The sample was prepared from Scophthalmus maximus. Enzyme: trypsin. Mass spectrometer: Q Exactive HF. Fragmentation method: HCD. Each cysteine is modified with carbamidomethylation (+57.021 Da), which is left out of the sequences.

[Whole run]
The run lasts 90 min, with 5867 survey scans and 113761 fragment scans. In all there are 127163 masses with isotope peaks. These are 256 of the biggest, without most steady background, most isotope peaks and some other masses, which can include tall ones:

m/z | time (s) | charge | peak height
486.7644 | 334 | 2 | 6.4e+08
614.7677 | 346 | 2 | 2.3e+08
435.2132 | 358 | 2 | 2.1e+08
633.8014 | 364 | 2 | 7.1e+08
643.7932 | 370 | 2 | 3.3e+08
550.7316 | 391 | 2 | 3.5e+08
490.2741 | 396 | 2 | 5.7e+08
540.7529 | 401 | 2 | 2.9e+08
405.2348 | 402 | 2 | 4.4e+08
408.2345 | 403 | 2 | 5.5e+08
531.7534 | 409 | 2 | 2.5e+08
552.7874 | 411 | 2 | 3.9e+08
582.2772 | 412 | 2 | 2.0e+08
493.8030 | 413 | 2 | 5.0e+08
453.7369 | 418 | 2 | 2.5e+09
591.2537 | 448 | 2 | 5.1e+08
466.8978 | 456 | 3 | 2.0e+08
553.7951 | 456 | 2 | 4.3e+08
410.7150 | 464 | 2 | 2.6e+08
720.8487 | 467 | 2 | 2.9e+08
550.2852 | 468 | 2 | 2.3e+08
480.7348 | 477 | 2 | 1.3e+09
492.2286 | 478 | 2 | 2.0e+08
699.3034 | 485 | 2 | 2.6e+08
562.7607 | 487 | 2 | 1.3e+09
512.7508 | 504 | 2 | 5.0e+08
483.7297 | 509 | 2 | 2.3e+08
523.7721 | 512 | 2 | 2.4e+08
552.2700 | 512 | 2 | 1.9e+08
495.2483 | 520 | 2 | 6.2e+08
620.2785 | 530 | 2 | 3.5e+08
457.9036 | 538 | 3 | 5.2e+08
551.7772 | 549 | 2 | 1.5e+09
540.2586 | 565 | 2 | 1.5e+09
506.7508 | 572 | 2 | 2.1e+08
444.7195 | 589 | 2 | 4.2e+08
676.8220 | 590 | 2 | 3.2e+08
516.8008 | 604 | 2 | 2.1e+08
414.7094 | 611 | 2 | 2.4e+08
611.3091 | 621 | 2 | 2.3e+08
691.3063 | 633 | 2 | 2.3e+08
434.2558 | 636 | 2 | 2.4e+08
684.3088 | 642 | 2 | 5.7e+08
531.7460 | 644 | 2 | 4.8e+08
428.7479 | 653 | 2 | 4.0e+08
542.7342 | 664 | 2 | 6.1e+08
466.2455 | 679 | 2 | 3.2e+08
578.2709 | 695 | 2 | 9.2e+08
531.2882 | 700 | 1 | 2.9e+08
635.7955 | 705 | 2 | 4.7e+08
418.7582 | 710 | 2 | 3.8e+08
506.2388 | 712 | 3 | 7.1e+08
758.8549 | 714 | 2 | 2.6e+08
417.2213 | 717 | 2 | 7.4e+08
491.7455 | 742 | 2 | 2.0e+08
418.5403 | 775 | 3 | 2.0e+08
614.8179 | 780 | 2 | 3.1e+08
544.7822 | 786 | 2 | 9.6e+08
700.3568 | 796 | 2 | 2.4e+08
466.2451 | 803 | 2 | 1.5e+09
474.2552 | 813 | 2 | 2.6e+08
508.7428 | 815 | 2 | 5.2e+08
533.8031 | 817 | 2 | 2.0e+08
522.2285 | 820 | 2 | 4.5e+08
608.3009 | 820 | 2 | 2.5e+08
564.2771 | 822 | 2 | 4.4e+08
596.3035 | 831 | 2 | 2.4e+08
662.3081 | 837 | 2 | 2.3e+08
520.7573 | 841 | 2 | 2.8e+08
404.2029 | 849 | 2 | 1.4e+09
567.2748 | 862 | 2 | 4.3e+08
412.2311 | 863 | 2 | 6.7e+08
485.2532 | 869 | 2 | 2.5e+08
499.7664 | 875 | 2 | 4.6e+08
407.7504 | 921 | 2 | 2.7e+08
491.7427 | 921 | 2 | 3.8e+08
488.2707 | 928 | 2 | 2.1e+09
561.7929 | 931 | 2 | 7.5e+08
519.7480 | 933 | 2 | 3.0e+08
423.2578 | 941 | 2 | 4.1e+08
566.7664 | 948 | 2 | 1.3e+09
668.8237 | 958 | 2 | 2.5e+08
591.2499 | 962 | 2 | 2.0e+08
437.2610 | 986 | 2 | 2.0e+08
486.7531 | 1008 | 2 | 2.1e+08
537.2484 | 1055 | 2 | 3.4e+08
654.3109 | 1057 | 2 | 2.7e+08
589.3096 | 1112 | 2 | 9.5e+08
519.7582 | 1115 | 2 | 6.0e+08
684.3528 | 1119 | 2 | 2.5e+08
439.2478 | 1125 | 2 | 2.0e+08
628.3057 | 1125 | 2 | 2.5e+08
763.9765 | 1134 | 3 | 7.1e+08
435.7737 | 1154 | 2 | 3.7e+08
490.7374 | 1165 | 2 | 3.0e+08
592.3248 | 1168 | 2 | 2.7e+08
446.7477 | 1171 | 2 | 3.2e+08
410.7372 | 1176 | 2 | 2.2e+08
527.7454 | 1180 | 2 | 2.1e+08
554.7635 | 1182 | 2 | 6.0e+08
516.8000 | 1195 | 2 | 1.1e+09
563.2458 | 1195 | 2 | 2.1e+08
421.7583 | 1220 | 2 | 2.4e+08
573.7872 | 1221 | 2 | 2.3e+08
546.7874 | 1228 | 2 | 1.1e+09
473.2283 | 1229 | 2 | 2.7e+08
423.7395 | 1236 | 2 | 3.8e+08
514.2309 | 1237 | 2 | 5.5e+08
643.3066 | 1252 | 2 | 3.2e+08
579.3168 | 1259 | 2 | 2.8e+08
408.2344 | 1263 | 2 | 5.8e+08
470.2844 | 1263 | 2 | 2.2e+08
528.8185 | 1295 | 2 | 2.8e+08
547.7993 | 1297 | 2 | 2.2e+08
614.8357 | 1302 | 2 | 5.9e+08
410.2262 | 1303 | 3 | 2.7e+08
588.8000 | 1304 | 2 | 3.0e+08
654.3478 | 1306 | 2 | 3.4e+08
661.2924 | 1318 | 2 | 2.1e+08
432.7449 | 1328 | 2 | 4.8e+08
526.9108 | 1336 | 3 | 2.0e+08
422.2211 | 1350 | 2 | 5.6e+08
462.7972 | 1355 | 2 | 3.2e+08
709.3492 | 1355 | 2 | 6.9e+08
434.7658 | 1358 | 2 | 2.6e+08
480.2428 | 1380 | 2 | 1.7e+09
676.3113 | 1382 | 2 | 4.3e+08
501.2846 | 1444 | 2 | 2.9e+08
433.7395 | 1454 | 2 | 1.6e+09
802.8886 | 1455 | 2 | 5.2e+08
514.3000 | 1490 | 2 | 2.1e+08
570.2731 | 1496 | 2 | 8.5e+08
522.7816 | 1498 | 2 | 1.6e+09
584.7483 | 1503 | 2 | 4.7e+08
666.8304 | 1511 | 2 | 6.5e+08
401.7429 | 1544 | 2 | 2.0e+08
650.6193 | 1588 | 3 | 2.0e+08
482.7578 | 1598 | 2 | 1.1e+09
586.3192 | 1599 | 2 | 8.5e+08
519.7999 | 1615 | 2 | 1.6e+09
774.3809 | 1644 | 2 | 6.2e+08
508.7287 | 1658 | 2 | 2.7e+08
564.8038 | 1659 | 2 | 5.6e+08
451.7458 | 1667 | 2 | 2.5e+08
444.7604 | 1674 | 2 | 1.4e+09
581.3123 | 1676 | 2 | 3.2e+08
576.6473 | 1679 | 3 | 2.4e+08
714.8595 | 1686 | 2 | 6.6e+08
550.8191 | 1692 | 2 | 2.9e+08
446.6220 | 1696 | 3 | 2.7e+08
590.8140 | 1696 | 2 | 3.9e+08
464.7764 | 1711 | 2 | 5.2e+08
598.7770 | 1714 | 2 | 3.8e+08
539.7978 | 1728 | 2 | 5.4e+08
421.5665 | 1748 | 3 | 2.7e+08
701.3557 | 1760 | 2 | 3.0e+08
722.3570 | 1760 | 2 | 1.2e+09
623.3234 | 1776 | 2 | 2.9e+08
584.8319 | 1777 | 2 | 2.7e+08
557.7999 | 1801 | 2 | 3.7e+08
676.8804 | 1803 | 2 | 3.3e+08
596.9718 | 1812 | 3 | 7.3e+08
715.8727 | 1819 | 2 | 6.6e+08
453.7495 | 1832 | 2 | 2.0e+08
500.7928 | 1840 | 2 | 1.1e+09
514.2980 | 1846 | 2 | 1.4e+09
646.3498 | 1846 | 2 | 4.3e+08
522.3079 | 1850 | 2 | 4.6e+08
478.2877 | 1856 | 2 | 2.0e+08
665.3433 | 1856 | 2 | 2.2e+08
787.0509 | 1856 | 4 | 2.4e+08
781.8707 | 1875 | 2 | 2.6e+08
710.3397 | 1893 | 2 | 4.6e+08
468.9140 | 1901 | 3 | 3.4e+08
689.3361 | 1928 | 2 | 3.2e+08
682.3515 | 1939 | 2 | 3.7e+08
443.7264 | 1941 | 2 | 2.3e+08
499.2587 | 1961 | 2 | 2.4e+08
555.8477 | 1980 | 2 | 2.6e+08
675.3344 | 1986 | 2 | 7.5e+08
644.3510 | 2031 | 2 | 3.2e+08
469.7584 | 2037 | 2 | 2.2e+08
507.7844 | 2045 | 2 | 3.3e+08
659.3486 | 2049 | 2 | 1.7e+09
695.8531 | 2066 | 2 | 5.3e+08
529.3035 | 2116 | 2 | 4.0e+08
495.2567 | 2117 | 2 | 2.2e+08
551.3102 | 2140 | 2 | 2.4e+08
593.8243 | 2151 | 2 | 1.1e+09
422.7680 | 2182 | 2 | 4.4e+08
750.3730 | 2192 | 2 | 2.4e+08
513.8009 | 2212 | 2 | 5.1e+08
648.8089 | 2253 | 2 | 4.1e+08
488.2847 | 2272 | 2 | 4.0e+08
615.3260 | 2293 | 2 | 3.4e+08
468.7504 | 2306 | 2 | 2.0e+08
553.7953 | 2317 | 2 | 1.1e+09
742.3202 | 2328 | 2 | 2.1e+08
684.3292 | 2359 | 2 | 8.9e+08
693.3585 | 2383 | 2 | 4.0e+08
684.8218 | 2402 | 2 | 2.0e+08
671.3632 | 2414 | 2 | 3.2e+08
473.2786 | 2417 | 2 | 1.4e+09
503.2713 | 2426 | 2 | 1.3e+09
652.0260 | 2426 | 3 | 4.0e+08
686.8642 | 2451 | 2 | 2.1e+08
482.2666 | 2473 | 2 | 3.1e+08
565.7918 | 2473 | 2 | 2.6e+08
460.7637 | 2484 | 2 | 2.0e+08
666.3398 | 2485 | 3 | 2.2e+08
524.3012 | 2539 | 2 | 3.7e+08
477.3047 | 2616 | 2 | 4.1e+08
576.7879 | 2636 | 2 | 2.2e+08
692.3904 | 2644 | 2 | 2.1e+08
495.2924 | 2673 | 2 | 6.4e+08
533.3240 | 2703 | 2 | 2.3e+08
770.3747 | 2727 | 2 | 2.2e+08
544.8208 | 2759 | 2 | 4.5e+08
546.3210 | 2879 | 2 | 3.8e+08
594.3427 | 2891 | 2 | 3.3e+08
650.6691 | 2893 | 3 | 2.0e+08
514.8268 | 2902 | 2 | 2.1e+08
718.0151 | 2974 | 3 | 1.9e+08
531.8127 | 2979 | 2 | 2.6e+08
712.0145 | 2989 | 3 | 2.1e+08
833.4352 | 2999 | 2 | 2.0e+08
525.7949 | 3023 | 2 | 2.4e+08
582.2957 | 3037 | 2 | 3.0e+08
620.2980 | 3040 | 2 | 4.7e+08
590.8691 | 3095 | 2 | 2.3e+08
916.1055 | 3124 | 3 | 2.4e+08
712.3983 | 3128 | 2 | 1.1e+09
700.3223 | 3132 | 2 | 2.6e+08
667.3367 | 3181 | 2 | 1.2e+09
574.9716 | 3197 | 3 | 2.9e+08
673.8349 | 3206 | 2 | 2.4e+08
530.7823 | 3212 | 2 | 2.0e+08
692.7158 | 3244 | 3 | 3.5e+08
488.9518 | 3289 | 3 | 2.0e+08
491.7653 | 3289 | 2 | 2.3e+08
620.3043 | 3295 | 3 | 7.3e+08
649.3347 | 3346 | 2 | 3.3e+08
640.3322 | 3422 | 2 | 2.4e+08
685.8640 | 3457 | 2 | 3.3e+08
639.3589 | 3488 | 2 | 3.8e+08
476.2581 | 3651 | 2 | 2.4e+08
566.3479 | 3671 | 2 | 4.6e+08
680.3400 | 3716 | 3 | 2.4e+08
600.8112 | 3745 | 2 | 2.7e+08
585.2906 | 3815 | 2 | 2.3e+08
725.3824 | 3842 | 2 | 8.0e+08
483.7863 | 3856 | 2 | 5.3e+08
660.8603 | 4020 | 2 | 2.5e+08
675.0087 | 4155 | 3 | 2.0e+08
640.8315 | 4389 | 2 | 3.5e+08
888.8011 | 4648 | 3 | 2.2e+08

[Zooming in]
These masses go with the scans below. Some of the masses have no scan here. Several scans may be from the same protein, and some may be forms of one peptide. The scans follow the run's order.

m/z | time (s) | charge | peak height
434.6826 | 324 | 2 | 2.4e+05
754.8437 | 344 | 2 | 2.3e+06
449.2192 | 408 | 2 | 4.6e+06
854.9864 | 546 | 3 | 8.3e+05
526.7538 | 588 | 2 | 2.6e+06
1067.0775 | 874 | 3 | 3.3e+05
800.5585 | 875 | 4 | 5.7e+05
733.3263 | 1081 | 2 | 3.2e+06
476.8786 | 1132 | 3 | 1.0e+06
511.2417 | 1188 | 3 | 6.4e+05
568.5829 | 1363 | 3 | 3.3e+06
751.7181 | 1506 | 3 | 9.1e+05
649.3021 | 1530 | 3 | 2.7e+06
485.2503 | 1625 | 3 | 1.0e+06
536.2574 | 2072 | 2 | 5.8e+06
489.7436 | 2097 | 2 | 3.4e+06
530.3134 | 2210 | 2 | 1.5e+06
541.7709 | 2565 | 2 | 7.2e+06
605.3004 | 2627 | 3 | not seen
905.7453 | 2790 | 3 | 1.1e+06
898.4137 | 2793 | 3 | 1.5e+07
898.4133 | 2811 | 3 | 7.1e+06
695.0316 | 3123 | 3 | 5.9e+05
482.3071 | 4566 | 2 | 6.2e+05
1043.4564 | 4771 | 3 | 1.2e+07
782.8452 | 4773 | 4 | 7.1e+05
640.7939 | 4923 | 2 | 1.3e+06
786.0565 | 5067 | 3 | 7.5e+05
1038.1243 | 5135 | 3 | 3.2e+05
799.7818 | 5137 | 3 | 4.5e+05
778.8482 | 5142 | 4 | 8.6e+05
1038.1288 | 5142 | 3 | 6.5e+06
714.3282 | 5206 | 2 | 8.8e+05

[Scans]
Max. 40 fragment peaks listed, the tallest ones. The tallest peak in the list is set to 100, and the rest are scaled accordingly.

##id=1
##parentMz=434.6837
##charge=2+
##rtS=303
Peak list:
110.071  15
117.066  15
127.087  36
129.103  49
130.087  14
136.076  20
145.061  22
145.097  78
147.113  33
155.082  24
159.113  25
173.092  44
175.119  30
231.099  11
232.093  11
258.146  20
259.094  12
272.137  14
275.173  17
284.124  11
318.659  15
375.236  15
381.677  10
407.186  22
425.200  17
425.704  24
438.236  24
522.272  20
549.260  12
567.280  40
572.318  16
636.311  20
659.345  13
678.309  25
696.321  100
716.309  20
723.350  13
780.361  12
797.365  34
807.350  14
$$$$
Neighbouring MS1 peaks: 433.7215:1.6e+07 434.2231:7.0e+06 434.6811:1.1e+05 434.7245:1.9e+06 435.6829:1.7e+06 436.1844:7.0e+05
Explained peaks: no ion series assigned
ID: unknown

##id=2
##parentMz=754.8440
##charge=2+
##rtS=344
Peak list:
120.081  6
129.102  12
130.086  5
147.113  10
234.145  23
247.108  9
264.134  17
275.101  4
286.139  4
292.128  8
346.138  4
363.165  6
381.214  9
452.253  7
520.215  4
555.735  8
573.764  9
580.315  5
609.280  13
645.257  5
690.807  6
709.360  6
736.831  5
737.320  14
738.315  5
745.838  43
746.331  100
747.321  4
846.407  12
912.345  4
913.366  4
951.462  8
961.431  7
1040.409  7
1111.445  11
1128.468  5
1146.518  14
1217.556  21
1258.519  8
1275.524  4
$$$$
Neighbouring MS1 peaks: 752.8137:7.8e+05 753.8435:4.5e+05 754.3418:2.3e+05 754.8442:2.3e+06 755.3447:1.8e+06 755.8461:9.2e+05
Explained peaks: 147.113: y1, 234.145: y2, 381.214: y3, 452.253: y4, 580.315: y5, 709.360: y6, 846.407: y7, 961.431: y8, 1146.518: y10, 573.764: y10++, 1217.556: y11, 609.280: y11++, 690.807: y12++, 292.128: b2, 363.165: b3, 1128.468: b10, 1275.524: b11, 129.102: y1-H2O, 130.086: y1-NH3, 275.101: b2-NH3, 346.138: b3-NH3, 645.257: b6-H2O, 912.345: b8-NH3, 1040.409: b9-NH3, 520.215: b9-H2O++, 1111.445: b10-NH3, 555.735: b10-H2O++, 1258.519: b11-NH3, 264.134: a2, 745.838: precursor-H2O++, 746.331: precursor-NH3++, 120.081: imm F
ID: QYAGQDHEQAFSK
Certainty: near certain

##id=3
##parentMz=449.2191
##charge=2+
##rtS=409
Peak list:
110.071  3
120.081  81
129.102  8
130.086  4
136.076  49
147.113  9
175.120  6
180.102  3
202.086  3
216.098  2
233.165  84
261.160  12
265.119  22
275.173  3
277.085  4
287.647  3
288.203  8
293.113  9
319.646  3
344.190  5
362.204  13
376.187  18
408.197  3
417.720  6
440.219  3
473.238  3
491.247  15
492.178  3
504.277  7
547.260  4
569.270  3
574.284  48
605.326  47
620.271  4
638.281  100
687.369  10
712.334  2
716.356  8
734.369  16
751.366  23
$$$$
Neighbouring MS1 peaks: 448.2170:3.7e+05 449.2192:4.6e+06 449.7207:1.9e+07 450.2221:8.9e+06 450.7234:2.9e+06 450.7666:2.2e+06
Explained peaks: 175.120: y1, 288.203: y2, 504.277: y4, 605.326: y5, 734.369: y6, 293.113: b2, 716.356: y6-H2O, 265.119: a2, 440.219: precursor-H2O++, 136.076: imm Y
ID: YETSEIR
Certainty: very likely
Probably co-isolated: FIM[Oxidation]ESGAK, 2+, precursor 449.72. Ions: 147.113: y1, 261.160: b2, 275.173: y3, 362.204: y4, 408.197: b3, 491.247: y5, 638.281: y6, 751.366: y7

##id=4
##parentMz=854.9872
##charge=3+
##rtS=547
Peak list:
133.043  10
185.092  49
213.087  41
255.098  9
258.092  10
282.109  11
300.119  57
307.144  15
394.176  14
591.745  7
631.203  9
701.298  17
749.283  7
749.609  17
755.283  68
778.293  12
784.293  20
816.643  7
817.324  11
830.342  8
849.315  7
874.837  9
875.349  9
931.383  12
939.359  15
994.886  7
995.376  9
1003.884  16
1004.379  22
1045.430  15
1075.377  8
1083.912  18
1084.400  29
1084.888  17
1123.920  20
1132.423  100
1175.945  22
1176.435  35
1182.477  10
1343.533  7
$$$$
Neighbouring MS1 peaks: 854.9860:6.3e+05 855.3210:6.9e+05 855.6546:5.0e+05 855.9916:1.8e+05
Explained peaks: 307.144: y2, 394.176: y3, 701.298: y6, 830.342: y7, 931.383: y8, 1045.430: y9, 1182.477: y10, 591.745: y10++, 817.324: y13++, 874.837: y14++, 939.359: y15++, 1003.884: y16++, 1083.912: y17++, 1132.423: y18++, 755.283: y18+++, 1175.945: y19++, 784.293: y19+++, 816.643: y20+++, 213.087: b2, 300.119: b3, 994.886: y16-H2O++, 995.376: y16-NH3++, 1075.377: y17-NH3++, 1123.920: y18-NH3++, 282.109: b3-H2O, 185.092: a2, 849.315: precursor-NH3+++, 258.092: int(PC), 631.203: int(PCEED), 133.043: imm C(cam), 1004.379: y16++ iso1
ID: DPSPCEEDQYCHNTEGSYSCK
Certainty: near certain

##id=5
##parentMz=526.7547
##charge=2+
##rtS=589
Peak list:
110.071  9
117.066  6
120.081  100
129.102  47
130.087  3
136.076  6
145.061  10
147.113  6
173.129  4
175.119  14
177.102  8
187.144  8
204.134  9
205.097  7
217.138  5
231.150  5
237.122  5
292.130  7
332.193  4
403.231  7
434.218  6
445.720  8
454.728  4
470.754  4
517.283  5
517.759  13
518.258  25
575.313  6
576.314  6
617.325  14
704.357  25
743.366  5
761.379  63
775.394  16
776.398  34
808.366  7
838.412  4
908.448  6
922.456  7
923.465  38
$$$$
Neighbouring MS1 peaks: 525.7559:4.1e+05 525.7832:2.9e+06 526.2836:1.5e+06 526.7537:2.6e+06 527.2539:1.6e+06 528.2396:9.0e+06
Explained peaks: 147.113: y1, 204.134: y2, 332.193: y3, 403.231: y4, 518.258: y5, 617.325: y6, 704.357: y7, 761.379: y8, 908.448: y9, 454.728: y9++, 145.061: b2, 292.130: b3, 129.102: y1-H2O, 130.087: y1-NH3, 743.366: y8-H2O, 445.720: y9-H2O++, 117.066: a2, 177.102: int(GF-CO), 205.097: int(GF), 120.081: imm F
ID: SGFGSVDAQGK
Certainty: near certain

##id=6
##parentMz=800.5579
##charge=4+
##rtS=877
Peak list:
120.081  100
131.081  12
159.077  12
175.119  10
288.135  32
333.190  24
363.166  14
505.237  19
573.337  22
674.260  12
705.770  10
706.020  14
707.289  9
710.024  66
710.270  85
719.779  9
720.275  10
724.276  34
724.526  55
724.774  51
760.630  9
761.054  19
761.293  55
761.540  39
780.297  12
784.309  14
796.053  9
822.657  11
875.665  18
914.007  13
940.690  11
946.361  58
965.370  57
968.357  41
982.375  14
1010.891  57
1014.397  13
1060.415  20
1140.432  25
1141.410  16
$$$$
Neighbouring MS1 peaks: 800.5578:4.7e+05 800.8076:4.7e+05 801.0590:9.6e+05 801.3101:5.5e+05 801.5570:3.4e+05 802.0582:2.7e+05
Explained peaks: 175.119: y1, 333.190: y3, 505.237: y5, 780.297: y7, 968.357: y9, 982.375: y18++, 1010.891: y19++, 674.260: y19+++, 1060.415: y20++, 707.289: y20+++, 1140.432: y21++, 760.630: y21+++, 784.309: y22+++, 875.665: y24+++, 914.007: y25+++, 946.361: y26+++, 965.370: y27+++, 724.276: y27++++, 1014.397: y28+++, 159.077: b2, 363.166: b4, 288.135: b3-H2O, 131.081: a2, 796.053: precursor-H2O++++, 120.081: imm F, 724.526: y27++++ iso1, 724.774: y27++++ iso2
ID: GTFGPDCNACVGGSERPCHGN[Deamidated]GMCDGDGTR
Certainty: very likely

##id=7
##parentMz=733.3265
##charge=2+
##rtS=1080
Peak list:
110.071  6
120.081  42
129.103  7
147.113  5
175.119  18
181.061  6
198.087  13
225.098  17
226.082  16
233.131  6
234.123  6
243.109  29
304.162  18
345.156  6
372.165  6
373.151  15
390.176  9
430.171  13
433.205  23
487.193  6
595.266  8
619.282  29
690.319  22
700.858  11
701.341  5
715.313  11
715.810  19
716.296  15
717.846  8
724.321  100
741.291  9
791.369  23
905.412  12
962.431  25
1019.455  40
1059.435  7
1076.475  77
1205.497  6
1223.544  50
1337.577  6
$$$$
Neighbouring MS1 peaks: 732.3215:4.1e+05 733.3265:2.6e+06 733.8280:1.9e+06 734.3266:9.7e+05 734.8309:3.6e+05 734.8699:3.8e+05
Explained peaks: 175.119: y1, 304.162: y2, 433.205: y3, 619.282: y4, 690.319: y5, 791.369: y6, 905.412: y7, 962.431: y8, 1019.455: y9, 1076.475: y10, 1223.544: y11, 1337.577: y12, 243.109: b2, 390.176: b3, 225.098: b2-H2O, 226.082: b2-NH3, 372.165: b3-H2O, 373.151: b3-NH3, 430.171: b4-NH3, 487.193: b5-NH3, 724.321: precursor-H2O++, 120.081: imm F
ID: QNFGGGNTAWEER
Certainty: near certain

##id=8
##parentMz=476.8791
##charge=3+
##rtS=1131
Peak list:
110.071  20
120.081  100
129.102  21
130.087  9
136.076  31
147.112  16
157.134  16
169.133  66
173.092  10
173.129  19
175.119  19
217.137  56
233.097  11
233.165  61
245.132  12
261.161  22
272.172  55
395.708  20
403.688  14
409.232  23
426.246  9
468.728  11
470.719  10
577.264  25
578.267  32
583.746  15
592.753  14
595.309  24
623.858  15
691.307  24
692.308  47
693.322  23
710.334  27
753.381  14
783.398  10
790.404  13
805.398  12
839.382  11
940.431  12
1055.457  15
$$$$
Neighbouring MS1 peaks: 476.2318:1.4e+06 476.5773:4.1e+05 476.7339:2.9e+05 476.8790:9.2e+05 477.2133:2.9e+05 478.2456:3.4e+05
Explained peaks: 175.119: y1, 272.172: y2, 409.232: y3, 595.309: y4, 710.334: y5, 839.382: y6, 940.431: y7, 470.719: y7++, 1055.457: y8, 592.753: y9++, 245.132: b2, 583.746: y9-H2O++, 217.137: a2, 110.071: imm H
ID: LMEDTEDWHPR
Certainty: near certain

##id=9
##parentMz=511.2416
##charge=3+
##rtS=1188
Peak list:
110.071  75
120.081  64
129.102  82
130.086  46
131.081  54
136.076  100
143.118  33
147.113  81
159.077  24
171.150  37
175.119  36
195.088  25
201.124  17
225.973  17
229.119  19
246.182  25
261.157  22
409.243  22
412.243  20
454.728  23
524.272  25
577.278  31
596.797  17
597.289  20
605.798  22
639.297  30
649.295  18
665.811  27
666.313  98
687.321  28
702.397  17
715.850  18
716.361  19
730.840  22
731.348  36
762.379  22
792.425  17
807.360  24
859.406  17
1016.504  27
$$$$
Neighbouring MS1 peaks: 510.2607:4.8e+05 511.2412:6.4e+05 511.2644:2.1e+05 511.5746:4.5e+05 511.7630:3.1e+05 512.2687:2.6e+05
Explained peaks: no ion series assigned
ID: unknown

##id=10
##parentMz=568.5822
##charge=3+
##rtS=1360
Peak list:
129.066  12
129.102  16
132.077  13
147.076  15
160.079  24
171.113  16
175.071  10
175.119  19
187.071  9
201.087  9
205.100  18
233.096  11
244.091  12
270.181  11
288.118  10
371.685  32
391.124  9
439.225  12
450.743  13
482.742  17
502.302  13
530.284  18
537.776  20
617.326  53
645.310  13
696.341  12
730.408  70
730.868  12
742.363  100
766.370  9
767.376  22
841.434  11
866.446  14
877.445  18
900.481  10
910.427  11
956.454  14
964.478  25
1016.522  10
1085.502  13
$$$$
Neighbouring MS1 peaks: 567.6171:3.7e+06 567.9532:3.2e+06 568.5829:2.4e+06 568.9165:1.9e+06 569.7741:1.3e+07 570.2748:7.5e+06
Explained peaks: 175.119: y1, 530.284: y4, 645.310: y5, 742.363: y6, 371.685: y6++, 841.434: y7, 956.454: y8, 1085.502: y9, 233.096: b2, 205.100: a2, 288.118: int(TDA)
ID: MTDAAEEDVPDFHAR
Certainty: near certain

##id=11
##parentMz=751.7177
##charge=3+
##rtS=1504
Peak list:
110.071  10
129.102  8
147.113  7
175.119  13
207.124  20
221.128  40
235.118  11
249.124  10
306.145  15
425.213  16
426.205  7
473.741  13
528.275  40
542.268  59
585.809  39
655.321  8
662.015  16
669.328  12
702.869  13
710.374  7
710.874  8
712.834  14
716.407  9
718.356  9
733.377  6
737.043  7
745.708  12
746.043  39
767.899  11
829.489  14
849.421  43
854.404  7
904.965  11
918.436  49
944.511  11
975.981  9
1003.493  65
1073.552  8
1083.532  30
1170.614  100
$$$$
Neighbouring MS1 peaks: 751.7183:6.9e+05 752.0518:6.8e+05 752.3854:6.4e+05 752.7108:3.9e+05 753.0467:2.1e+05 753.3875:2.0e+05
Explained peaks: 175.119: y1, 716.407: y6, 829.489: y7, 944.511: y8, 1073.552: y9, 1170.614: y10, 585.809: y10++, 702.869: y12++, 662.015: y17+++, 426.205: b4, 849.421: b8, 425.213: b8++, 473.741: b9++, 1083.532: b10, 542.268: b10++, 655.321: b12++, 712.834: b13++, 975.981: b18++, 528.275: y9-H2O++, 745.708: precursor-H2O+++, 746.043: precursor-NH3+++, 207.124: int(PH-CO), 235.118: int(PH), 110.071: imm H
ID: GPDRPTPQPHPEDLNSLVQR
Certainty: near certain

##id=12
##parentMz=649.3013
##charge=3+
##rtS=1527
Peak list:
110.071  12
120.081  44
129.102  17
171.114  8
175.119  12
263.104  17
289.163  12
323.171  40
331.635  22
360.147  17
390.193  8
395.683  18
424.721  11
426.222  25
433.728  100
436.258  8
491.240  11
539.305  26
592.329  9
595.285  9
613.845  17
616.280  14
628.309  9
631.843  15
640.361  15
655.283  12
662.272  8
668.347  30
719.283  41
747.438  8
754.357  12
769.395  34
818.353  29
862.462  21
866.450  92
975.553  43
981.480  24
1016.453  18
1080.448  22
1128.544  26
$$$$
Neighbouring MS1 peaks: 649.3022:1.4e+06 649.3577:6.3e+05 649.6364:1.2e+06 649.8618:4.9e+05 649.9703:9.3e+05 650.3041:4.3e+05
Explained peaks: 175.119: y1, 289.163: y2, 426.222: y3, 539.305: y4, 668.347: y5, 769.395: y6, 866.450: y7, 433.728: y7++, 981.480: y8, 491.240: y8++, 1128.544: y9, 616.280: y16+++, 719.283: b7, 818.353: b8, 1080.448: b10, 424.721: y7-H2O++, 655.283: b7-CH4SO, 754.357: b8-CH4SO, 1016.453: b10-CH4SO, 263.104: int(FD), 110.071: imm H, 120.081: imm F
ID: VPM[Oxidation]GNM[Oxidation]GVFDPTEIHNR
Certainty: near certain

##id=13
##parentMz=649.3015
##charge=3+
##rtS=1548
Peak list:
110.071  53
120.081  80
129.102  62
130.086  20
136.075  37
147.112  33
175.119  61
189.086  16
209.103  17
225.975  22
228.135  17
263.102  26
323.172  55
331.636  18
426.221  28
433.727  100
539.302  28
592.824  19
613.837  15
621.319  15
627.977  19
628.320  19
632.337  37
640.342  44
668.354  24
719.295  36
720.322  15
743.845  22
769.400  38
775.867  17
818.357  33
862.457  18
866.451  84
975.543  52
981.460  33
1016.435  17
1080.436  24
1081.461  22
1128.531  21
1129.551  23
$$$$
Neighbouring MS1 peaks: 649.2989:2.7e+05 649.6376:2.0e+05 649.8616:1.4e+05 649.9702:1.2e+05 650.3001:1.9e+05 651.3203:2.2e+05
The same precursor as scan 12 and at about the same time. The peaks in common include that scan's y3, y4, y5, y6, y7, y7++, y8 and y9.
Explained peaks: 175.119: y1, 426.221: y3, 539.302: y4, 668.354: y5, 769.400: y6, 866.451: y7, 433.727: y7++, 981.460: y8, 1128.531: y9, 719.295: b7, 818.357: b8, 1080.436: b10, 263.102: int(FD), 110.071: imm H, 120.081: imm F
ID: VPM[Oxidation]GNM[Oxidation]GVFDPTEIHNR
Certainty: near certain

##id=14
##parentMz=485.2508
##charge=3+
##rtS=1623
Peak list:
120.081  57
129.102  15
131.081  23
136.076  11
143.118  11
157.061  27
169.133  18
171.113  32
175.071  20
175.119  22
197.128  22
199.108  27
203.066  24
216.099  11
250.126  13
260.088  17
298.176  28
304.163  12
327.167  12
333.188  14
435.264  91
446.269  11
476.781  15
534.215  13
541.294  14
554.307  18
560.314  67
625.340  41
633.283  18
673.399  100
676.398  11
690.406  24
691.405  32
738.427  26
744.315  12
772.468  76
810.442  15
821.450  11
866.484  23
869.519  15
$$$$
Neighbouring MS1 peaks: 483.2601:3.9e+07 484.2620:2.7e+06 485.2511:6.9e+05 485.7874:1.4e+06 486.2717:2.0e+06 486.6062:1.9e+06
Explained peaks: 175.119: y1, 554.307: y4, 625.340: y5, 738.427: y6, 866.484: y7, 541.294: y9++, 203.066: b2, 260.088: b3, 175.071: a2
ID: SDGLSQQLAELHR
Certainty: near certain

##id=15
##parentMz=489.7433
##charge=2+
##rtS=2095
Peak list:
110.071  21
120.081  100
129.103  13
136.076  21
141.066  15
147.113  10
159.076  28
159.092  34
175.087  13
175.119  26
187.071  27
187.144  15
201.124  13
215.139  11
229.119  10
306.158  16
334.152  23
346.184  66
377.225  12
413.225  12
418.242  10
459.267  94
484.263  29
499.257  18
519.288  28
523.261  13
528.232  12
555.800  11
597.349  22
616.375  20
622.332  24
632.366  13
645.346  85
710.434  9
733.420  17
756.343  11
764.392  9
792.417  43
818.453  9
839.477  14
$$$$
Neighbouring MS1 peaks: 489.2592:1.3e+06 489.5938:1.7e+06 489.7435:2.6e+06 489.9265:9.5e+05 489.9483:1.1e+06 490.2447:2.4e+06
Explained peaks: 175.119: y1, 346.184: y3, 459.267: y4, 645.346: y5, 792.417: y6, 187.071: b2, 159.076: a2, 120.081: imm F, 159.092: imm W
ID: GEFWLGNR
Certainty: near certain

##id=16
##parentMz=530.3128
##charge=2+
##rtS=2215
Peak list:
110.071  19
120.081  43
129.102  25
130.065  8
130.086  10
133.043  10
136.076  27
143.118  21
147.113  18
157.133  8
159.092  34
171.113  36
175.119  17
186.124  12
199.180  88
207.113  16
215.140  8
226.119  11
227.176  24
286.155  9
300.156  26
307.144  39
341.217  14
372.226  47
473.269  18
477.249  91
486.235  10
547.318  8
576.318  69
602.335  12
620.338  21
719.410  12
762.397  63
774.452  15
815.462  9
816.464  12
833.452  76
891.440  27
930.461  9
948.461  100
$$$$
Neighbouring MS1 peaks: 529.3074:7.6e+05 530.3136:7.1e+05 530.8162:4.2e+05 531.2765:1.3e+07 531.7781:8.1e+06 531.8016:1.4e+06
Explained peaks: 147.113: y1, 372.226: y3, 473.269: y4, 620.338: y5, 719.410: y6, 833.452: y7, 227.176: b2, 341.217: b3, 129.102: y1-H2O, 130.086: y1-NH3, 602.335: y5-H2O, 199.180: a2, 120.081: imm F
ID: LINVFTPQK
Certainty: toss-up
Alternatives: LLNVFTPQK (toss-up)
Probably co-isolated: LGEWVGLCK, 2+, precursor 531.28. Ions: 171.113: b2, 300.156: b3, 307.144: y2, 477.249: y4, 486.235: b4, 576.318: y5, 762.397: y6, 891.440: y7, 948.461: y8

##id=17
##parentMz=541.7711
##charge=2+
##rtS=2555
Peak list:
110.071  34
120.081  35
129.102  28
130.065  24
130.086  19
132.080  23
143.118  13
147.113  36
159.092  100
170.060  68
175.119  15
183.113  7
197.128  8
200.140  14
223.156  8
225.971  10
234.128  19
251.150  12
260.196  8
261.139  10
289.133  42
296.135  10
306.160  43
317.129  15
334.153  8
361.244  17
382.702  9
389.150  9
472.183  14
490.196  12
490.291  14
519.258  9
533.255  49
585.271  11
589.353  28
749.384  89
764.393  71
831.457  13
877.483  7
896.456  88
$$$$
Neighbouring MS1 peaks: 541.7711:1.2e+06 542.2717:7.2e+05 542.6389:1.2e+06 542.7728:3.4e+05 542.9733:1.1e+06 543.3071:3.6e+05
Explained peaks: 147.113: y1, 260.196: y2, 361.244: y3, 490.291: y4, 589.353: y5, 749.384: y6, 896.456: y7, 334.153: b2, 129.102: y1-H2O, 130.086: y1-NH3, 306.160: a2, 533.255: precursor-NH3++, 389.150: int(CVE), 490.196: int(CVET), 120.081: imm F, 159.092: imm W
ID: WFCVETIK
Certainty: near certain

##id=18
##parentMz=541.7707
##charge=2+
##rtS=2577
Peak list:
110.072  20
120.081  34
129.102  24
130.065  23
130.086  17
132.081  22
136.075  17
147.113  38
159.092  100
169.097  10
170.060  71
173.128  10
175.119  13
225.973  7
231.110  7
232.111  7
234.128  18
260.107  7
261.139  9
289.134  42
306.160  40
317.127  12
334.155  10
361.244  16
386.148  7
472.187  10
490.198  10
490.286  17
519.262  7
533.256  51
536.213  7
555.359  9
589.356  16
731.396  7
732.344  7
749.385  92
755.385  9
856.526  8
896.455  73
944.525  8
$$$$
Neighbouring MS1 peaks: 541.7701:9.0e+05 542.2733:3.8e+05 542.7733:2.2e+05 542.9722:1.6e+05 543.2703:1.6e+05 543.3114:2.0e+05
Same precursor as scan 17 and at about the same time. Recurring here: scan 17's b2, y1, y3, y4, y5, y6 and y7.
Explained peaks: 147.113: y1, 361.244: y3, 490.286: y4, 589.356: y5, 749.385: y6, 896.455: y7, 334.155: b2, 129.102: y1-H2O, 130.086: y1-NH3, 306.160: a2, 533.256: precursor-NH3++, 232.111: int(CV-CO), 260.107: int(CV), 490.198: int(CVET), 120.081: imm F, 159.092: imm W
ID: WFCVETIK
Certainty: near certain

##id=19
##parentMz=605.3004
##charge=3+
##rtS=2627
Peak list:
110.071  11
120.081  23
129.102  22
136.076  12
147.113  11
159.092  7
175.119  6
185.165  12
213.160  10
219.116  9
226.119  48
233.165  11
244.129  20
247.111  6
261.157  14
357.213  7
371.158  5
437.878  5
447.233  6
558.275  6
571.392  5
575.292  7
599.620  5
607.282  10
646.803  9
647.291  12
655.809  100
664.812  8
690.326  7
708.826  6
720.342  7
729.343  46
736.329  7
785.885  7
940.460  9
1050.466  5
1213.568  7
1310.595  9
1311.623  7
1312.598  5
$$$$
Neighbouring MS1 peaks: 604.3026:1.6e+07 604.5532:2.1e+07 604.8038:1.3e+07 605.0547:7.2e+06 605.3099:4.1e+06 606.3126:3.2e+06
Explained peaks: 147.113: y1, 261.157: y2, 447.233: y3, 575.292: y4, 690.326: y5, 940.460: y7, 1213.568: y10, 607.282: y10++, 655.809: y11++, 729.343: y12++, 785.885: y13++, 244.129: b3, 357.213: b4, 129.102: y1-H2O, 646.803: y11-H2O++, 647.291: y11-NH3++, 720.342: y12-H2O++, 226.119: b3-H2O, 599.620: precursor-NH3+++, 185.165: int(VL-CO), 213.160: int(VL), 371.158: int(PGTD), 110.071: imm H, 120.081: imm F, 159.092: imm W
ID: GSVLFPGTDHIDQWNK
Certainty: near certain

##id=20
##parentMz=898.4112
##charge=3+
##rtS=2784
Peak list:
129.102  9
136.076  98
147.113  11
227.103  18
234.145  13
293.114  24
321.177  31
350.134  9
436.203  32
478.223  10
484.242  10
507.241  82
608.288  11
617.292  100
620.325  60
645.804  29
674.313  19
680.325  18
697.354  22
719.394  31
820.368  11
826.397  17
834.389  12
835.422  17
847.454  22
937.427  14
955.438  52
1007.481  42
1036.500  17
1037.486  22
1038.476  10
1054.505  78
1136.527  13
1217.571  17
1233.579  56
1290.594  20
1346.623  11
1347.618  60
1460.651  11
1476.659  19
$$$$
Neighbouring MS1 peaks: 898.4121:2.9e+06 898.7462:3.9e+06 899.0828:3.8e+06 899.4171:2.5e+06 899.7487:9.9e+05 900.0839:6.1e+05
Explained peaks: 147.113: y1, 234.145: y2, 321.177: y3, 436.203: y4, 507.241: y5, 620.325: y6, 719.394: y7, 847.454: y8, 1007.481: y9, 1136.527: y10, 1233.579: y11, 617.292: y11++, 1290.594: y12, 645.804: y12++, 1347.618: y13, 674.313: y13++, 1476.659: y14, 820.368: y15++, 484.242: b5, 697.354: b7, 826.397: b8, 955.438: b9, 1054.505: b10, 1217.571: b11, 1346.623: b12, 1460.651: b14, 129.102: y1-H2O, 608.288: y11-H2O++, 680.325: b7-NH3, 937.427: b9-H2O, 1036.500: b10-H2O, 1037.486: b10-NH3, 227.103: int(PE), 293.114: int(YE), 350.134: int(YEG), 136.076: imm Y
ID: TGPVENVEEVYEGGPECQVIADSSK
Certainty: near certain

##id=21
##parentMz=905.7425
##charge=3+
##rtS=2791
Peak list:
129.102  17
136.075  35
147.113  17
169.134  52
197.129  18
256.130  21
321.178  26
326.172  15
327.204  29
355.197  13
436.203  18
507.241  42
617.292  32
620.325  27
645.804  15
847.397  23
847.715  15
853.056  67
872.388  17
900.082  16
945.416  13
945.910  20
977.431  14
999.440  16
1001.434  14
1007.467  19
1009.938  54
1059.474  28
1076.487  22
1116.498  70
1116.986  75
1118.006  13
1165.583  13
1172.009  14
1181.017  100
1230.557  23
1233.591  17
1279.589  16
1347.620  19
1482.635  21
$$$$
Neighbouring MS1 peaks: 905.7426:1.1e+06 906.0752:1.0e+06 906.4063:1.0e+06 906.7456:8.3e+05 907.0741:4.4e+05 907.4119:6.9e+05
Compared with scan 20, this peptide measures about 21.99 Da heavier. Recurring here: scan 20's y3, y4, y5, y6, y11, y11++, y12++ and y13. Moved by the same mass: scan 20's b9 to 977.431, b10 to 1076.487, b14 to 1482.635.
Explained peaks: 147.113: y1, 321.178: y3, 436.203: y4, 507.241: y5, 620.325: y6, 1233.591: y11, 617.292: y11++, 645.804: y12++, 1347.620: y13, 945.416: y17++, 1009.938: y18++, 1059.474: y19++, 1116.498: y20++, 1181.017: y21++, 1230.557: y22++, 853.056: y23+++, 256.130: b3, 355.197: b4, 977.431: b9, 1076.487: b10, 1482.635: b14, 129.102: y1-H2O, 1001.434: y18-NH3++, 1172.009: y21-H2O++, 327.204: a4, 169.134: int(PV-CO), 197.129: int(PV), 326.172: int(PVE), 136.075: imm Y, 945.910: y17++ iso1
ID: TGPVENVEEVYEGGPECQVIADSSK, carrying a sodium ion in place of a proton (+21.982 Da) at an undetermined site
Certainty: very likely

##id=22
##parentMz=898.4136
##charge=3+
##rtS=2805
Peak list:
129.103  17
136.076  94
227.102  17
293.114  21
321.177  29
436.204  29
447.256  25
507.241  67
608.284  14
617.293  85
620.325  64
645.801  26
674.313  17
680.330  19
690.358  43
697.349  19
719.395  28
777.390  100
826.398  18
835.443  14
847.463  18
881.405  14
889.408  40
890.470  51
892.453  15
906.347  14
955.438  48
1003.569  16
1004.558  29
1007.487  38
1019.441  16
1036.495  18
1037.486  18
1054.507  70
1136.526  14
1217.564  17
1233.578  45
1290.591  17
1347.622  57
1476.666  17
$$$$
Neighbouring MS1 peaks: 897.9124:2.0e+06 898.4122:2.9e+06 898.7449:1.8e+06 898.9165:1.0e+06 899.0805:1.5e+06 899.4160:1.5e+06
The same precursor as scan 20 and at about the same time. The peaks in common include that scan's y10, y11, y11++, y12, y12++, y13, y13++ and y14.
Explained peaks: 321.177: y3, 436.204: y4, 507.241: y5, 620.325: y6, 719.395: y7, 1007.487: y9, 1136.526: y10, 1233.578: y11, 617.293: y11++, 1290.591: y12, 645.801: y12++, 1347.622: y13, 674.313: y13++, 1476.666: y14, 697.349: b7, 826.398: b8, 955.438: b9, 1054.507: b10, 1217.564: b11, 129.103: y1-H2O, 608.284: y11-H2O++, 680.330: b7-NH3, 1036.495: b10-H2O, 1037.486: b10-NH3, 227.102: int(PE), 293.114: int(YE), 136.076: imm Y
ID: TGPVENVEEVYEGGPECQVIADSSK
Certainty: near certain

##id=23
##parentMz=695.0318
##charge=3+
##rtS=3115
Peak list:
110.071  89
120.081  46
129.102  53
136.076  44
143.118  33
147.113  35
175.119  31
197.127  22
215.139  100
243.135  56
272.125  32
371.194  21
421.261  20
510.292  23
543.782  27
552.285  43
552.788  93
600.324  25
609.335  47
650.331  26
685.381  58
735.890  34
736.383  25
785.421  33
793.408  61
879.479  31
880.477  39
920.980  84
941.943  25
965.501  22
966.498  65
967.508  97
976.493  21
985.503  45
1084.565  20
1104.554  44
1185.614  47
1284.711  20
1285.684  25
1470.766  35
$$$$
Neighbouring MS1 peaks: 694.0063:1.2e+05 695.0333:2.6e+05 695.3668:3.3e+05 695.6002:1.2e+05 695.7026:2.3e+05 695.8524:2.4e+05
Explained peaks: 147.113: y1, 510.292: y4, 793.408: y7, 1084.565: y9, 1185.614: y10, 1470.766: y12, 735.890: y12++, 785.421: y13++, 920.980: y16++, 985.503: y17++, 243.135: b2, 129.102: y1-H2O, 976.493: y17-H2O++, 215.139: a2, 272.125: int(N[Deamidated]GV), 371.194: int(N[Deamidated]GVV), 136.076: imm Y
ID: IEN[Deamidated]GVVWVTYKPADYSLK
Certainty: very likely

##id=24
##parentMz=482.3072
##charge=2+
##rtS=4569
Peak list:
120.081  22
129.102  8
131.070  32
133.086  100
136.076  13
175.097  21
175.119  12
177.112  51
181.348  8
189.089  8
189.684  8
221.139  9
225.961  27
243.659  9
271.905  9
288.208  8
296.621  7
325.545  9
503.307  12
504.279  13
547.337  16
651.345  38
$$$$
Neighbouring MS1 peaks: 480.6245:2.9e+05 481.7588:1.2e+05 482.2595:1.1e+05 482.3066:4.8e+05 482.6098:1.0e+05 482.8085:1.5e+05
Explained peaks: no ion series assigned
ID: not identified

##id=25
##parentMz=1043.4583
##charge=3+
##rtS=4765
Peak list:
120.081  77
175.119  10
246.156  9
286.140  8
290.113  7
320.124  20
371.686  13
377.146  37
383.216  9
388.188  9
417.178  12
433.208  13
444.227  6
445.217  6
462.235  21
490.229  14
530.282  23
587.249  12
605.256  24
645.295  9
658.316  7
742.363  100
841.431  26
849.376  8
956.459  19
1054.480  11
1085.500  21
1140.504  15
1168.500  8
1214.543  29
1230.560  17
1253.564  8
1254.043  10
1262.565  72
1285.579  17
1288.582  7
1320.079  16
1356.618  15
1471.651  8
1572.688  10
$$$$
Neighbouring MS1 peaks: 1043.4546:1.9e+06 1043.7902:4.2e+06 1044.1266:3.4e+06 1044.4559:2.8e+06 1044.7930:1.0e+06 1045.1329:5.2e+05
Relative to scan 10, the neutral mass is about 1424.63 Da heavier. The peaks in common include scan 10's y1, y4, y6, y6++, y7, y8 and y9.
Explained peaks: 175.119: y1, 246.156: y2, 383.216: y3, 530.282: y4, 742.363: y6, 371.686: y6++, 841.431: y7, 956.459: y8, 1085.500: y9, 1214.543: y10, 1285.579: y11, 1356.618: y12, 1471.651: y13, 1572.688: y14, 1054.480: y19++, 1140.504: y21++, 1320.079: y24++, 320.124: b3, 377.146: b4, 490.229: b5, 605.256: b6, 849.376: b8, 1262.565: b13, 1253.564: y23-H2O++, 1254.043: y23-NH3++, 587.249: b6-H2O, 462.235: a5, 286.140: int(GLD), 417.178: int(DPFG), 433.208: int(FGLD), 120.081: imm F
ID: DGFGLDPFGDLGAFM[Oxidation]TDAAEEDVPDFHAR
Certainty: near certain

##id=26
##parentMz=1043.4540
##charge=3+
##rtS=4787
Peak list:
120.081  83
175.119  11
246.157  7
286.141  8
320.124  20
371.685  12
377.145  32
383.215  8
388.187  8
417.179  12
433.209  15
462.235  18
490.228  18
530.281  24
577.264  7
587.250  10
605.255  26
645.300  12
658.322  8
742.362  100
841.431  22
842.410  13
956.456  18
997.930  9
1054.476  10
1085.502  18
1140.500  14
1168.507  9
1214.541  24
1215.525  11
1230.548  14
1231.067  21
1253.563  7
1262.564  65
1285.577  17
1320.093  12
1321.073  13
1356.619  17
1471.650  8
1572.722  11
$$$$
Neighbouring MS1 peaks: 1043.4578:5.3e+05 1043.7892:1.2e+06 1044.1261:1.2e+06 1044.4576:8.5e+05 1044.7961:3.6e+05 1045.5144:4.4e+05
The same precursor as scan 25 and at about the same time. Recurring here: scan 25's y8, y9, y10, y11, y12, y13, y19++ and y21++.
Explained peaks: 175.119: y1, 246.157: y2, 383.215: y3, 530.281: y4, 742.362: y6, 371.685: y6++, 841.431: y7, 956.456: y8, 1085.502: y9, 1214.541: y10, 1285.577: y11, 1356.619: y12, 1471.650: y13, 997.930: y18++, 1054.476: y19++, 1140.500: y21++, 320.124: b3, 377.145: b4, 490.228: b5, 605.255: b6, 1262.564: b13, 1253.563: y23-H2O++, 587.250: b6-H2O, 462.235: a5, 577.264: a6, 286.141: int(GLD), 417.179: int(DPFG), 433.209: int(FGLD), 120.081: imm F
ID: DGFGLDPFGDLGAFM[Oxidation]TDAAEEDVPDFHAR
Certainty: near certain

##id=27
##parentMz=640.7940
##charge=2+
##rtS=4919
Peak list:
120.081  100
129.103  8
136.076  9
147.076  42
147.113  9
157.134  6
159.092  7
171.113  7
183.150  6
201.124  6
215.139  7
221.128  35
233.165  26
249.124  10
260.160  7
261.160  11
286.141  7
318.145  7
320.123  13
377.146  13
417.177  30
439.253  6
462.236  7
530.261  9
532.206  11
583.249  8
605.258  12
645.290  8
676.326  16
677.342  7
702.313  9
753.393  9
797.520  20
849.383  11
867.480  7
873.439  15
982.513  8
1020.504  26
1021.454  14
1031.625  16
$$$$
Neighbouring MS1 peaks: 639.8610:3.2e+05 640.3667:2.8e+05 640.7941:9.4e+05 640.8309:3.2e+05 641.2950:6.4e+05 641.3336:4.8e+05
Against scan 26, this peptide measures about 1847.77 Da lighter. The peaks in common include scan 26's b3, b4 and b6.
Explained peaks: 147.076: y2, 260.160: y3, 676.326: y7, 320.123: b3, 377.146: b4, 605.258: b6, 702.313: b7, 849.383: b8, 286.141: int(GLD), 417.177: int(DPFG), 530.261: int(PFGDL), 120.081: imm F
ID: DGFGLDPFGDLGA
Certainty: near certain

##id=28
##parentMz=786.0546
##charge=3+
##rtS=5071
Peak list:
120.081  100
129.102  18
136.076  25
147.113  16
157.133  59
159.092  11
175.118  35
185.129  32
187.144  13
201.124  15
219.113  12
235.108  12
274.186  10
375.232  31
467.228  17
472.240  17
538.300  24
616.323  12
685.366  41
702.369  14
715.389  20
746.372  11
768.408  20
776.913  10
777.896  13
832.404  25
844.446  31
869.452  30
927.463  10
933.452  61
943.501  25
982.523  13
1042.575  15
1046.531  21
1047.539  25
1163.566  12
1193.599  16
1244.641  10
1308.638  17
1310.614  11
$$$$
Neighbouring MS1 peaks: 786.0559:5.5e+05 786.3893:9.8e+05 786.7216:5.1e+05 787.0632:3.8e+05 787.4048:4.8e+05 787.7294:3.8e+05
Explained peaks: 175.118: y1, 274.186: y2, 375.232: y3, 538.300: y4, 685.366: y5, 832.404: y6, 933.452: y7, 467.228: y7++, 1046.531: y8, 1193.599: y9, 1308.638: y10, 185.129: b2, 472.240: b5, 1163.566: b11, 1310.614: b12, 768.408: y6-CH4SO, 869.452: y7-CH4SO, 157.133: a2, 201.124: int(TV), 235.108: int(FS), 120.081: imm F, 136.076: imm Y, 1047.539: y8 iso1
ID: ALADTLFSTQDFLTM[Oxidation]FYTVR
Certainty: near certain

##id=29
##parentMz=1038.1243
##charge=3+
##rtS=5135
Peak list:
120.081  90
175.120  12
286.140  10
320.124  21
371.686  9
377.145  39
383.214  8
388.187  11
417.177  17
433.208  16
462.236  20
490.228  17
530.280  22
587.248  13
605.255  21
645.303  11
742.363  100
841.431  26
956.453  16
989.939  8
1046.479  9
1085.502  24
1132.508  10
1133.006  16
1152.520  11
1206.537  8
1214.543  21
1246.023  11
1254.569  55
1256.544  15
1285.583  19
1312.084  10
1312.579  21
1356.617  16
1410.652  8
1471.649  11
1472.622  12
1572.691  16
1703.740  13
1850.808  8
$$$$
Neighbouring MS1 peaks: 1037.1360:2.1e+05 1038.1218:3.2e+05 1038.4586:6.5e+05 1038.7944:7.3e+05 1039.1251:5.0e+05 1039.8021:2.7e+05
Relative to scan 26, this peptide measures about 15.99 Da lighter. Shared peaks include scan 26's y6++, y7, y8, y9, y10, y11, y12 and y13. Shifted by that mass, divided by the ion's charge: that scan's y18++ to 989.939, y19++ to 1046.479, y21++ to 1132.508.
Explained peaks: 175.120: y1, 383.214: y3, 530.280: y4, 645.303: y5, 742.363: y6, 371.686: y6++, 841.431: y7, 956.453: y8, 1085.502: y9, 1214.543: y10, 1285.583: y11, 1356.617: y12, 1471.649: y13, 1572.691: y14, 1703.740: y15, 1850.808: y16, 989.939: y18++, 1046.479: y19++, 1132.508: y21++, 1254.569: y23++, 1312.084: y24++, 320.124: b3, 377.145: b4, 490.228: b5, 605.255: b6, 1246.023: y23-NH3++, 587.248: b6-H2O, 462.236: a5, 286.140: int(GLD), 417.177: int(DPFG), 433.208: int(FGLD), 120.081: imm F, 1133.006: y21++ iso1, 1312.579: y24++ iso1
ID: DGFGLDPFGDLGAFMTDAAEEDVPDFHAR
Certainty: near certain

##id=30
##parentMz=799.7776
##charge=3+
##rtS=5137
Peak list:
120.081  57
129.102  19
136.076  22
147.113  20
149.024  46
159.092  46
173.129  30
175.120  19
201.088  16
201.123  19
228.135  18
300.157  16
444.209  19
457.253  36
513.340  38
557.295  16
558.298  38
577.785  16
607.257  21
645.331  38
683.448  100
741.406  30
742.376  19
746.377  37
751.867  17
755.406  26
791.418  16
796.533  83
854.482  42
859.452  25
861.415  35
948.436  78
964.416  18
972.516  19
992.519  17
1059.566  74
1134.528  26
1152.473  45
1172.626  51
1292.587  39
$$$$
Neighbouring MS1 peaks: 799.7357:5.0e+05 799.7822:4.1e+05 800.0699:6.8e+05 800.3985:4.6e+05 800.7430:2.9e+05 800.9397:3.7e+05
Explained peaks: 147.113: y1, 513.340: y5, 683.448: y7, 796.533: y8, 755.406: b9, 854.482: b10, 129.102: y1-H2O, 300.157: int(ALD)
ID: AIGSGAQGIVCSALDTVLGLPVAVK via the M+1 peak
Certainty: very likely

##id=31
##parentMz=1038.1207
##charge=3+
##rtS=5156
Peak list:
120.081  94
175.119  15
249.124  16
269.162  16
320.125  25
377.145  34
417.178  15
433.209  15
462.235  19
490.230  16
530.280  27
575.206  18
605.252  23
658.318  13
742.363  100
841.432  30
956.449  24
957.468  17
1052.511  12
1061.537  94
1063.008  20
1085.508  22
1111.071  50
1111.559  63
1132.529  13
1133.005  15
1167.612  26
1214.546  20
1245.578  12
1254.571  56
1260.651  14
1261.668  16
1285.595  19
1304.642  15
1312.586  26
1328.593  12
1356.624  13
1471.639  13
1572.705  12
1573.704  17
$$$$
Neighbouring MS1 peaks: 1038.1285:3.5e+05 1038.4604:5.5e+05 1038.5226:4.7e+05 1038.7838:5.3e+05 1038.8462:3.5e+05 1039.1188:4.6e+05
The same precursor as scan 29 and at about the same time. The peaks in common include that scan's y8, y9, y10, y11, y12, y13, y14 and y23++.
Explained peaks: 175.119: y1, 530.280: y4, 742.363: y6, 841.432: y7, 956.449: y8, 1085.508: y9, 1214.546: y10, 1285.595: y11, 1356.624: y12, 1471.639: y13, 1572.705: y14, 1254.571: y23++, 320.125: b3, 377.145: b4, 490.230: b5, 605.252: b6, 1245.578: y23-H2O++, 462.235: a5, 417.178: int(DPFG), 433.209: int(FGLD), 120.081: imm F, 1573.704: y14 iso1
ID: DGFGLDPFGDLGAFMTDAAEEDVPDFHAR
Certainty: very likely

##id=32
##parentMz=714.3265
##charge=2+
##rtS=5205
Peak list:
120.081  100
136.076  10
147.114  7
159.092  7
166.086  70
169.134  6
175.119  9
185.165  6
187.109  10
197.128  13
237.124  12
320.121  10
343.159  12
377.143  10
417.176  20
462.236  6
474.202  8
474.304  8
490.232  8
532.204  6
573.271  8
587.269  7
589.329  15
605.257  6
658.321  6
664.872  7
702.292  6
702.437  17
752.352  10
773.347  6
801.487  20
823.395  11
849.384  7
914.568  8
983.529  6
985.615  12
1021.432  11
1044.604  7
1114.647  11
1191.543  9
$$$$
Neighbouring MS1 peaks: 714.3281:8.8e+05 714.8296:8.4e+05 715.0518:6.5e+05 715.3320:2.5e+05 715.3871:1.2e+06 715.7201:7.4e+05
Against scan 27, the neutral mass is about 147.07 Da heavier. Shared peaks include scan 27's b3, b4, b6 and b8. Moved by the same mass: that scan's y7 to 823.395 (y8 here).
Explained peaks: 166.086: y1, 237.124: y2, 823.395: y8, 320.121: b3, 377.143: b4, 490.232: b5, 605.257: b6, 849.384: b8, 1021.432: b10, 1191.543: b12, 462.236: a5, 343.159: int(GDLG), 417.176: int(DPFG), 120.081: imm F
ID: DGFGLDPFGDLGAF
Certainty: near certain

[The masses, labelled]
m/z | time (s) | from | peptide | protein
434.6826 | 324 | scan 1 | not assigned | -
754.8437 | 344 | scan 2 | QYAGQDHEQAFSK | Putative tetratricopeptide repeat protein 18 (A0A2U9CH30)
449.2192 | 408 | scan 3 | YETSEIR | EGF-like domain-containing protein (A0A6A4SEM1)
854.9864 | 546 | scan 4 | DPSPCEEDQYCHNTEGSYSCK | EGF-like domain-containing protein (A0A6A4SEM1)
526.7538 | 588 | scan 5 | SGFGSVDAQGK | Putative fibrinogen alpha chain-like (A0A2U9B054)
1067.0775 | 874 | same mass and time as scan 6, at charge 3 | GTFGPDCNACVGGSERPCHGN[Deamidated]GMCDGDGTR | EGF-like domain-containing protein (A0A6A4SEM1)
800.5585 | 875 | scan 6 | GTFGPDCNACVGGSERPCHGN[Deamidated]GMCDGDGTR | EGF-like domain-containing protein (A0A6A4SEM1)
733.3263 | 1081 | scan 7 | QNFGGGNTAWEER | EGF-like domain-containing protein (A0A6A4SEM1)
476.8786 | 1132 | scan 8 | LMEDTEDWHPR | Putative PDZ and LIM domain protein 5-like (A0A2U9CFK0)
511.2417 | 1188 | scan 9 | not assigned | -
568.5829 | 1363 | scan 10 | MTDAAEEDVPDFHAR | Putative fibrinogen alpha chain-like (A0A2U9B054)
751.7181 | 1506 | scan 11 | GPDRPTPQPHPEDLNSLVQR | Putative PDZ and LIM domain protein 5-like (A0A2U9CFK0)
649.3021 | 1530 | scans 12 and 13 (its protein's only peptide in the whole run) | VPM[Oxidation]GNM[Oxidation]GVFDPTEIHNR | cnih4 (rests on one peptide)
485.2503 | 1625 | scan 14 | SDGLSQQLAELHR | Putative fibrinogen alpha chain-like (A0A2U9B054)
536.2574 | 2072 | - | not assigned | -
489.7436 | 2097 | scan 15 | GEFWLGNR | Putative fibrinogen alpha chain-like (A0A2U9B054)
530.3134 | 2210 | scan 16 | LINVFTPQK (I or L uncertain) | Stress-activated protein kinase JNK (A0A2U9CC26)
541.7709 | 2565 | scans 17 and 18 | WFCVETIK | EGF-like domain-containing protein (A0A6A4SEM1)
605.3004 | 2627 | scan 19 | GSVLFPGTDHIDQWNK | Stress-activated protein kinase JNK (A0A2U9CC26)
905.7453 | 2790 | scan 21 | TGPVENVEEVYEGGPECQVIADSSK with a sodium ion in place of a proton (+21.982 Da) (unlocalised) | Putative fibrinogen alpha chain-like (A0A2U9B054)
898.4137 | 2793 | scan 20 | TGPVENVEEVYEGGPECQVIADSSK | Putative fibrinogen alpha chain-like (A0A2U9B054)
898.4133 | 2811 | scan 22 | TGPVENVEEVYEGGPECQVIADSSK | Putative fibrinogen alpha chain-like (A0A2U9B054)
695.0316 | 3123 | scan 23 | IEN[Deamidated]GVVWVTYKPADYSLK | Putative fibrinogen alpha chain-like (A0A2U9B054)
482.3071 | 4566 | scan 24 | not assigned | -
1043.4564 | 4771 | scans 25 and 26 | DGFGLDPFGDLGAFM[Oxidation]TDAAEEDVPDFHAR | Putative fibrinogen alpha chain-like (A0A2U9B054)
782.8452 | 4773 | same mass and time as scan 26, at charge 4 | DGFGLDPFGDLGAFM[Oxidation]TDAAEEDVPDFHAR | Putative fibrinogen alpha chain-like (A0A2U9B054)
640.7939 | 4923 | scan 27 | DGFGLDPFGDLGA | Putative fibrinogen alpha chain-like (A0A2U9B054)
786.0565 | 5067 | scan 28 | ALADTLFSTQDFLTM[Oxidation]FYTVR | Putative tetratricopeptide repeat protein 18 (A0A2U9CH30)
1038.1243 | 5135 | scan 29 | DGFGLDPFGDLGAFMTDAAEEDVPDFHAR | Putative fibrinogen alpha chain-like (A0A2U9B054)
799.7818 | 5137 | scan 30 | AIGSGAQGIVCSALDTVLGLPVAVK via the M+1 peak | a variant or close relative of Stress-activated protein kinase JNK (A0A2U9CC26)
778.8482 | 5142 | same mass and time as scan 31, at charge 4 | DGFGLDPFGDLGAFMTDAAEEDVPDFHAR | Putative fibrinogen alpha chain-like (A0A2U9B054)
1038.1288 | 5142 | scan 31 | DGFGLDPFGDLGAFMTDAAEEDVPDFHAR | Putative fibrinogen alpha chain-like (A0A2U9B054)
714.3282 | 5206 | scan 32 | DGFGLDPFGDLGAF | Putative fibrinogen alpha chain-like (A0A2U9B054)

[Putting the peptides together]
- Scans 2 and 28: 2 peptides of Putative tetratricopeptide repeat protein 18 (SMAX5B_015153, A0A2U9CH30). These scans cover residues 46-58 and 183-202 of its 1297 residues.
- Scans 3, 4, 6, 7, 17 and 18: 5 peptides of EGF-like domain-containing protein (F2P81_018696, A0A6A4SEM1). These scans cover residues 56-68, 73-79, 123-130, 136-165 and 243-263 of its 361 residues.
- Scans 5, 10, 14, 15, 20, 21, 22, 23, 25, 26, 27, 29, 31 and 32: 9 peptides of Putative fibrinogen alpha chain-like (SMAX5B_004442, A0A2U9B054). These scans cover residues 340-364, 409-437, 519-537, 667-684 and 770-782 of its 892 residues.
- Scans 8 and 11: 2 peptides of Putative PDZ and LIM domain protein 5-like (SMAX5B_003521, A0A2U9CFK0). These scans cover residues 577-587 and 695-714 of its 903 residues.
- Scans 16, 19 and 30: 3 peptides of Stress-activated protein kinase JNK (SMAX5B_017966, A0A2U9CC26) or of its close relatives.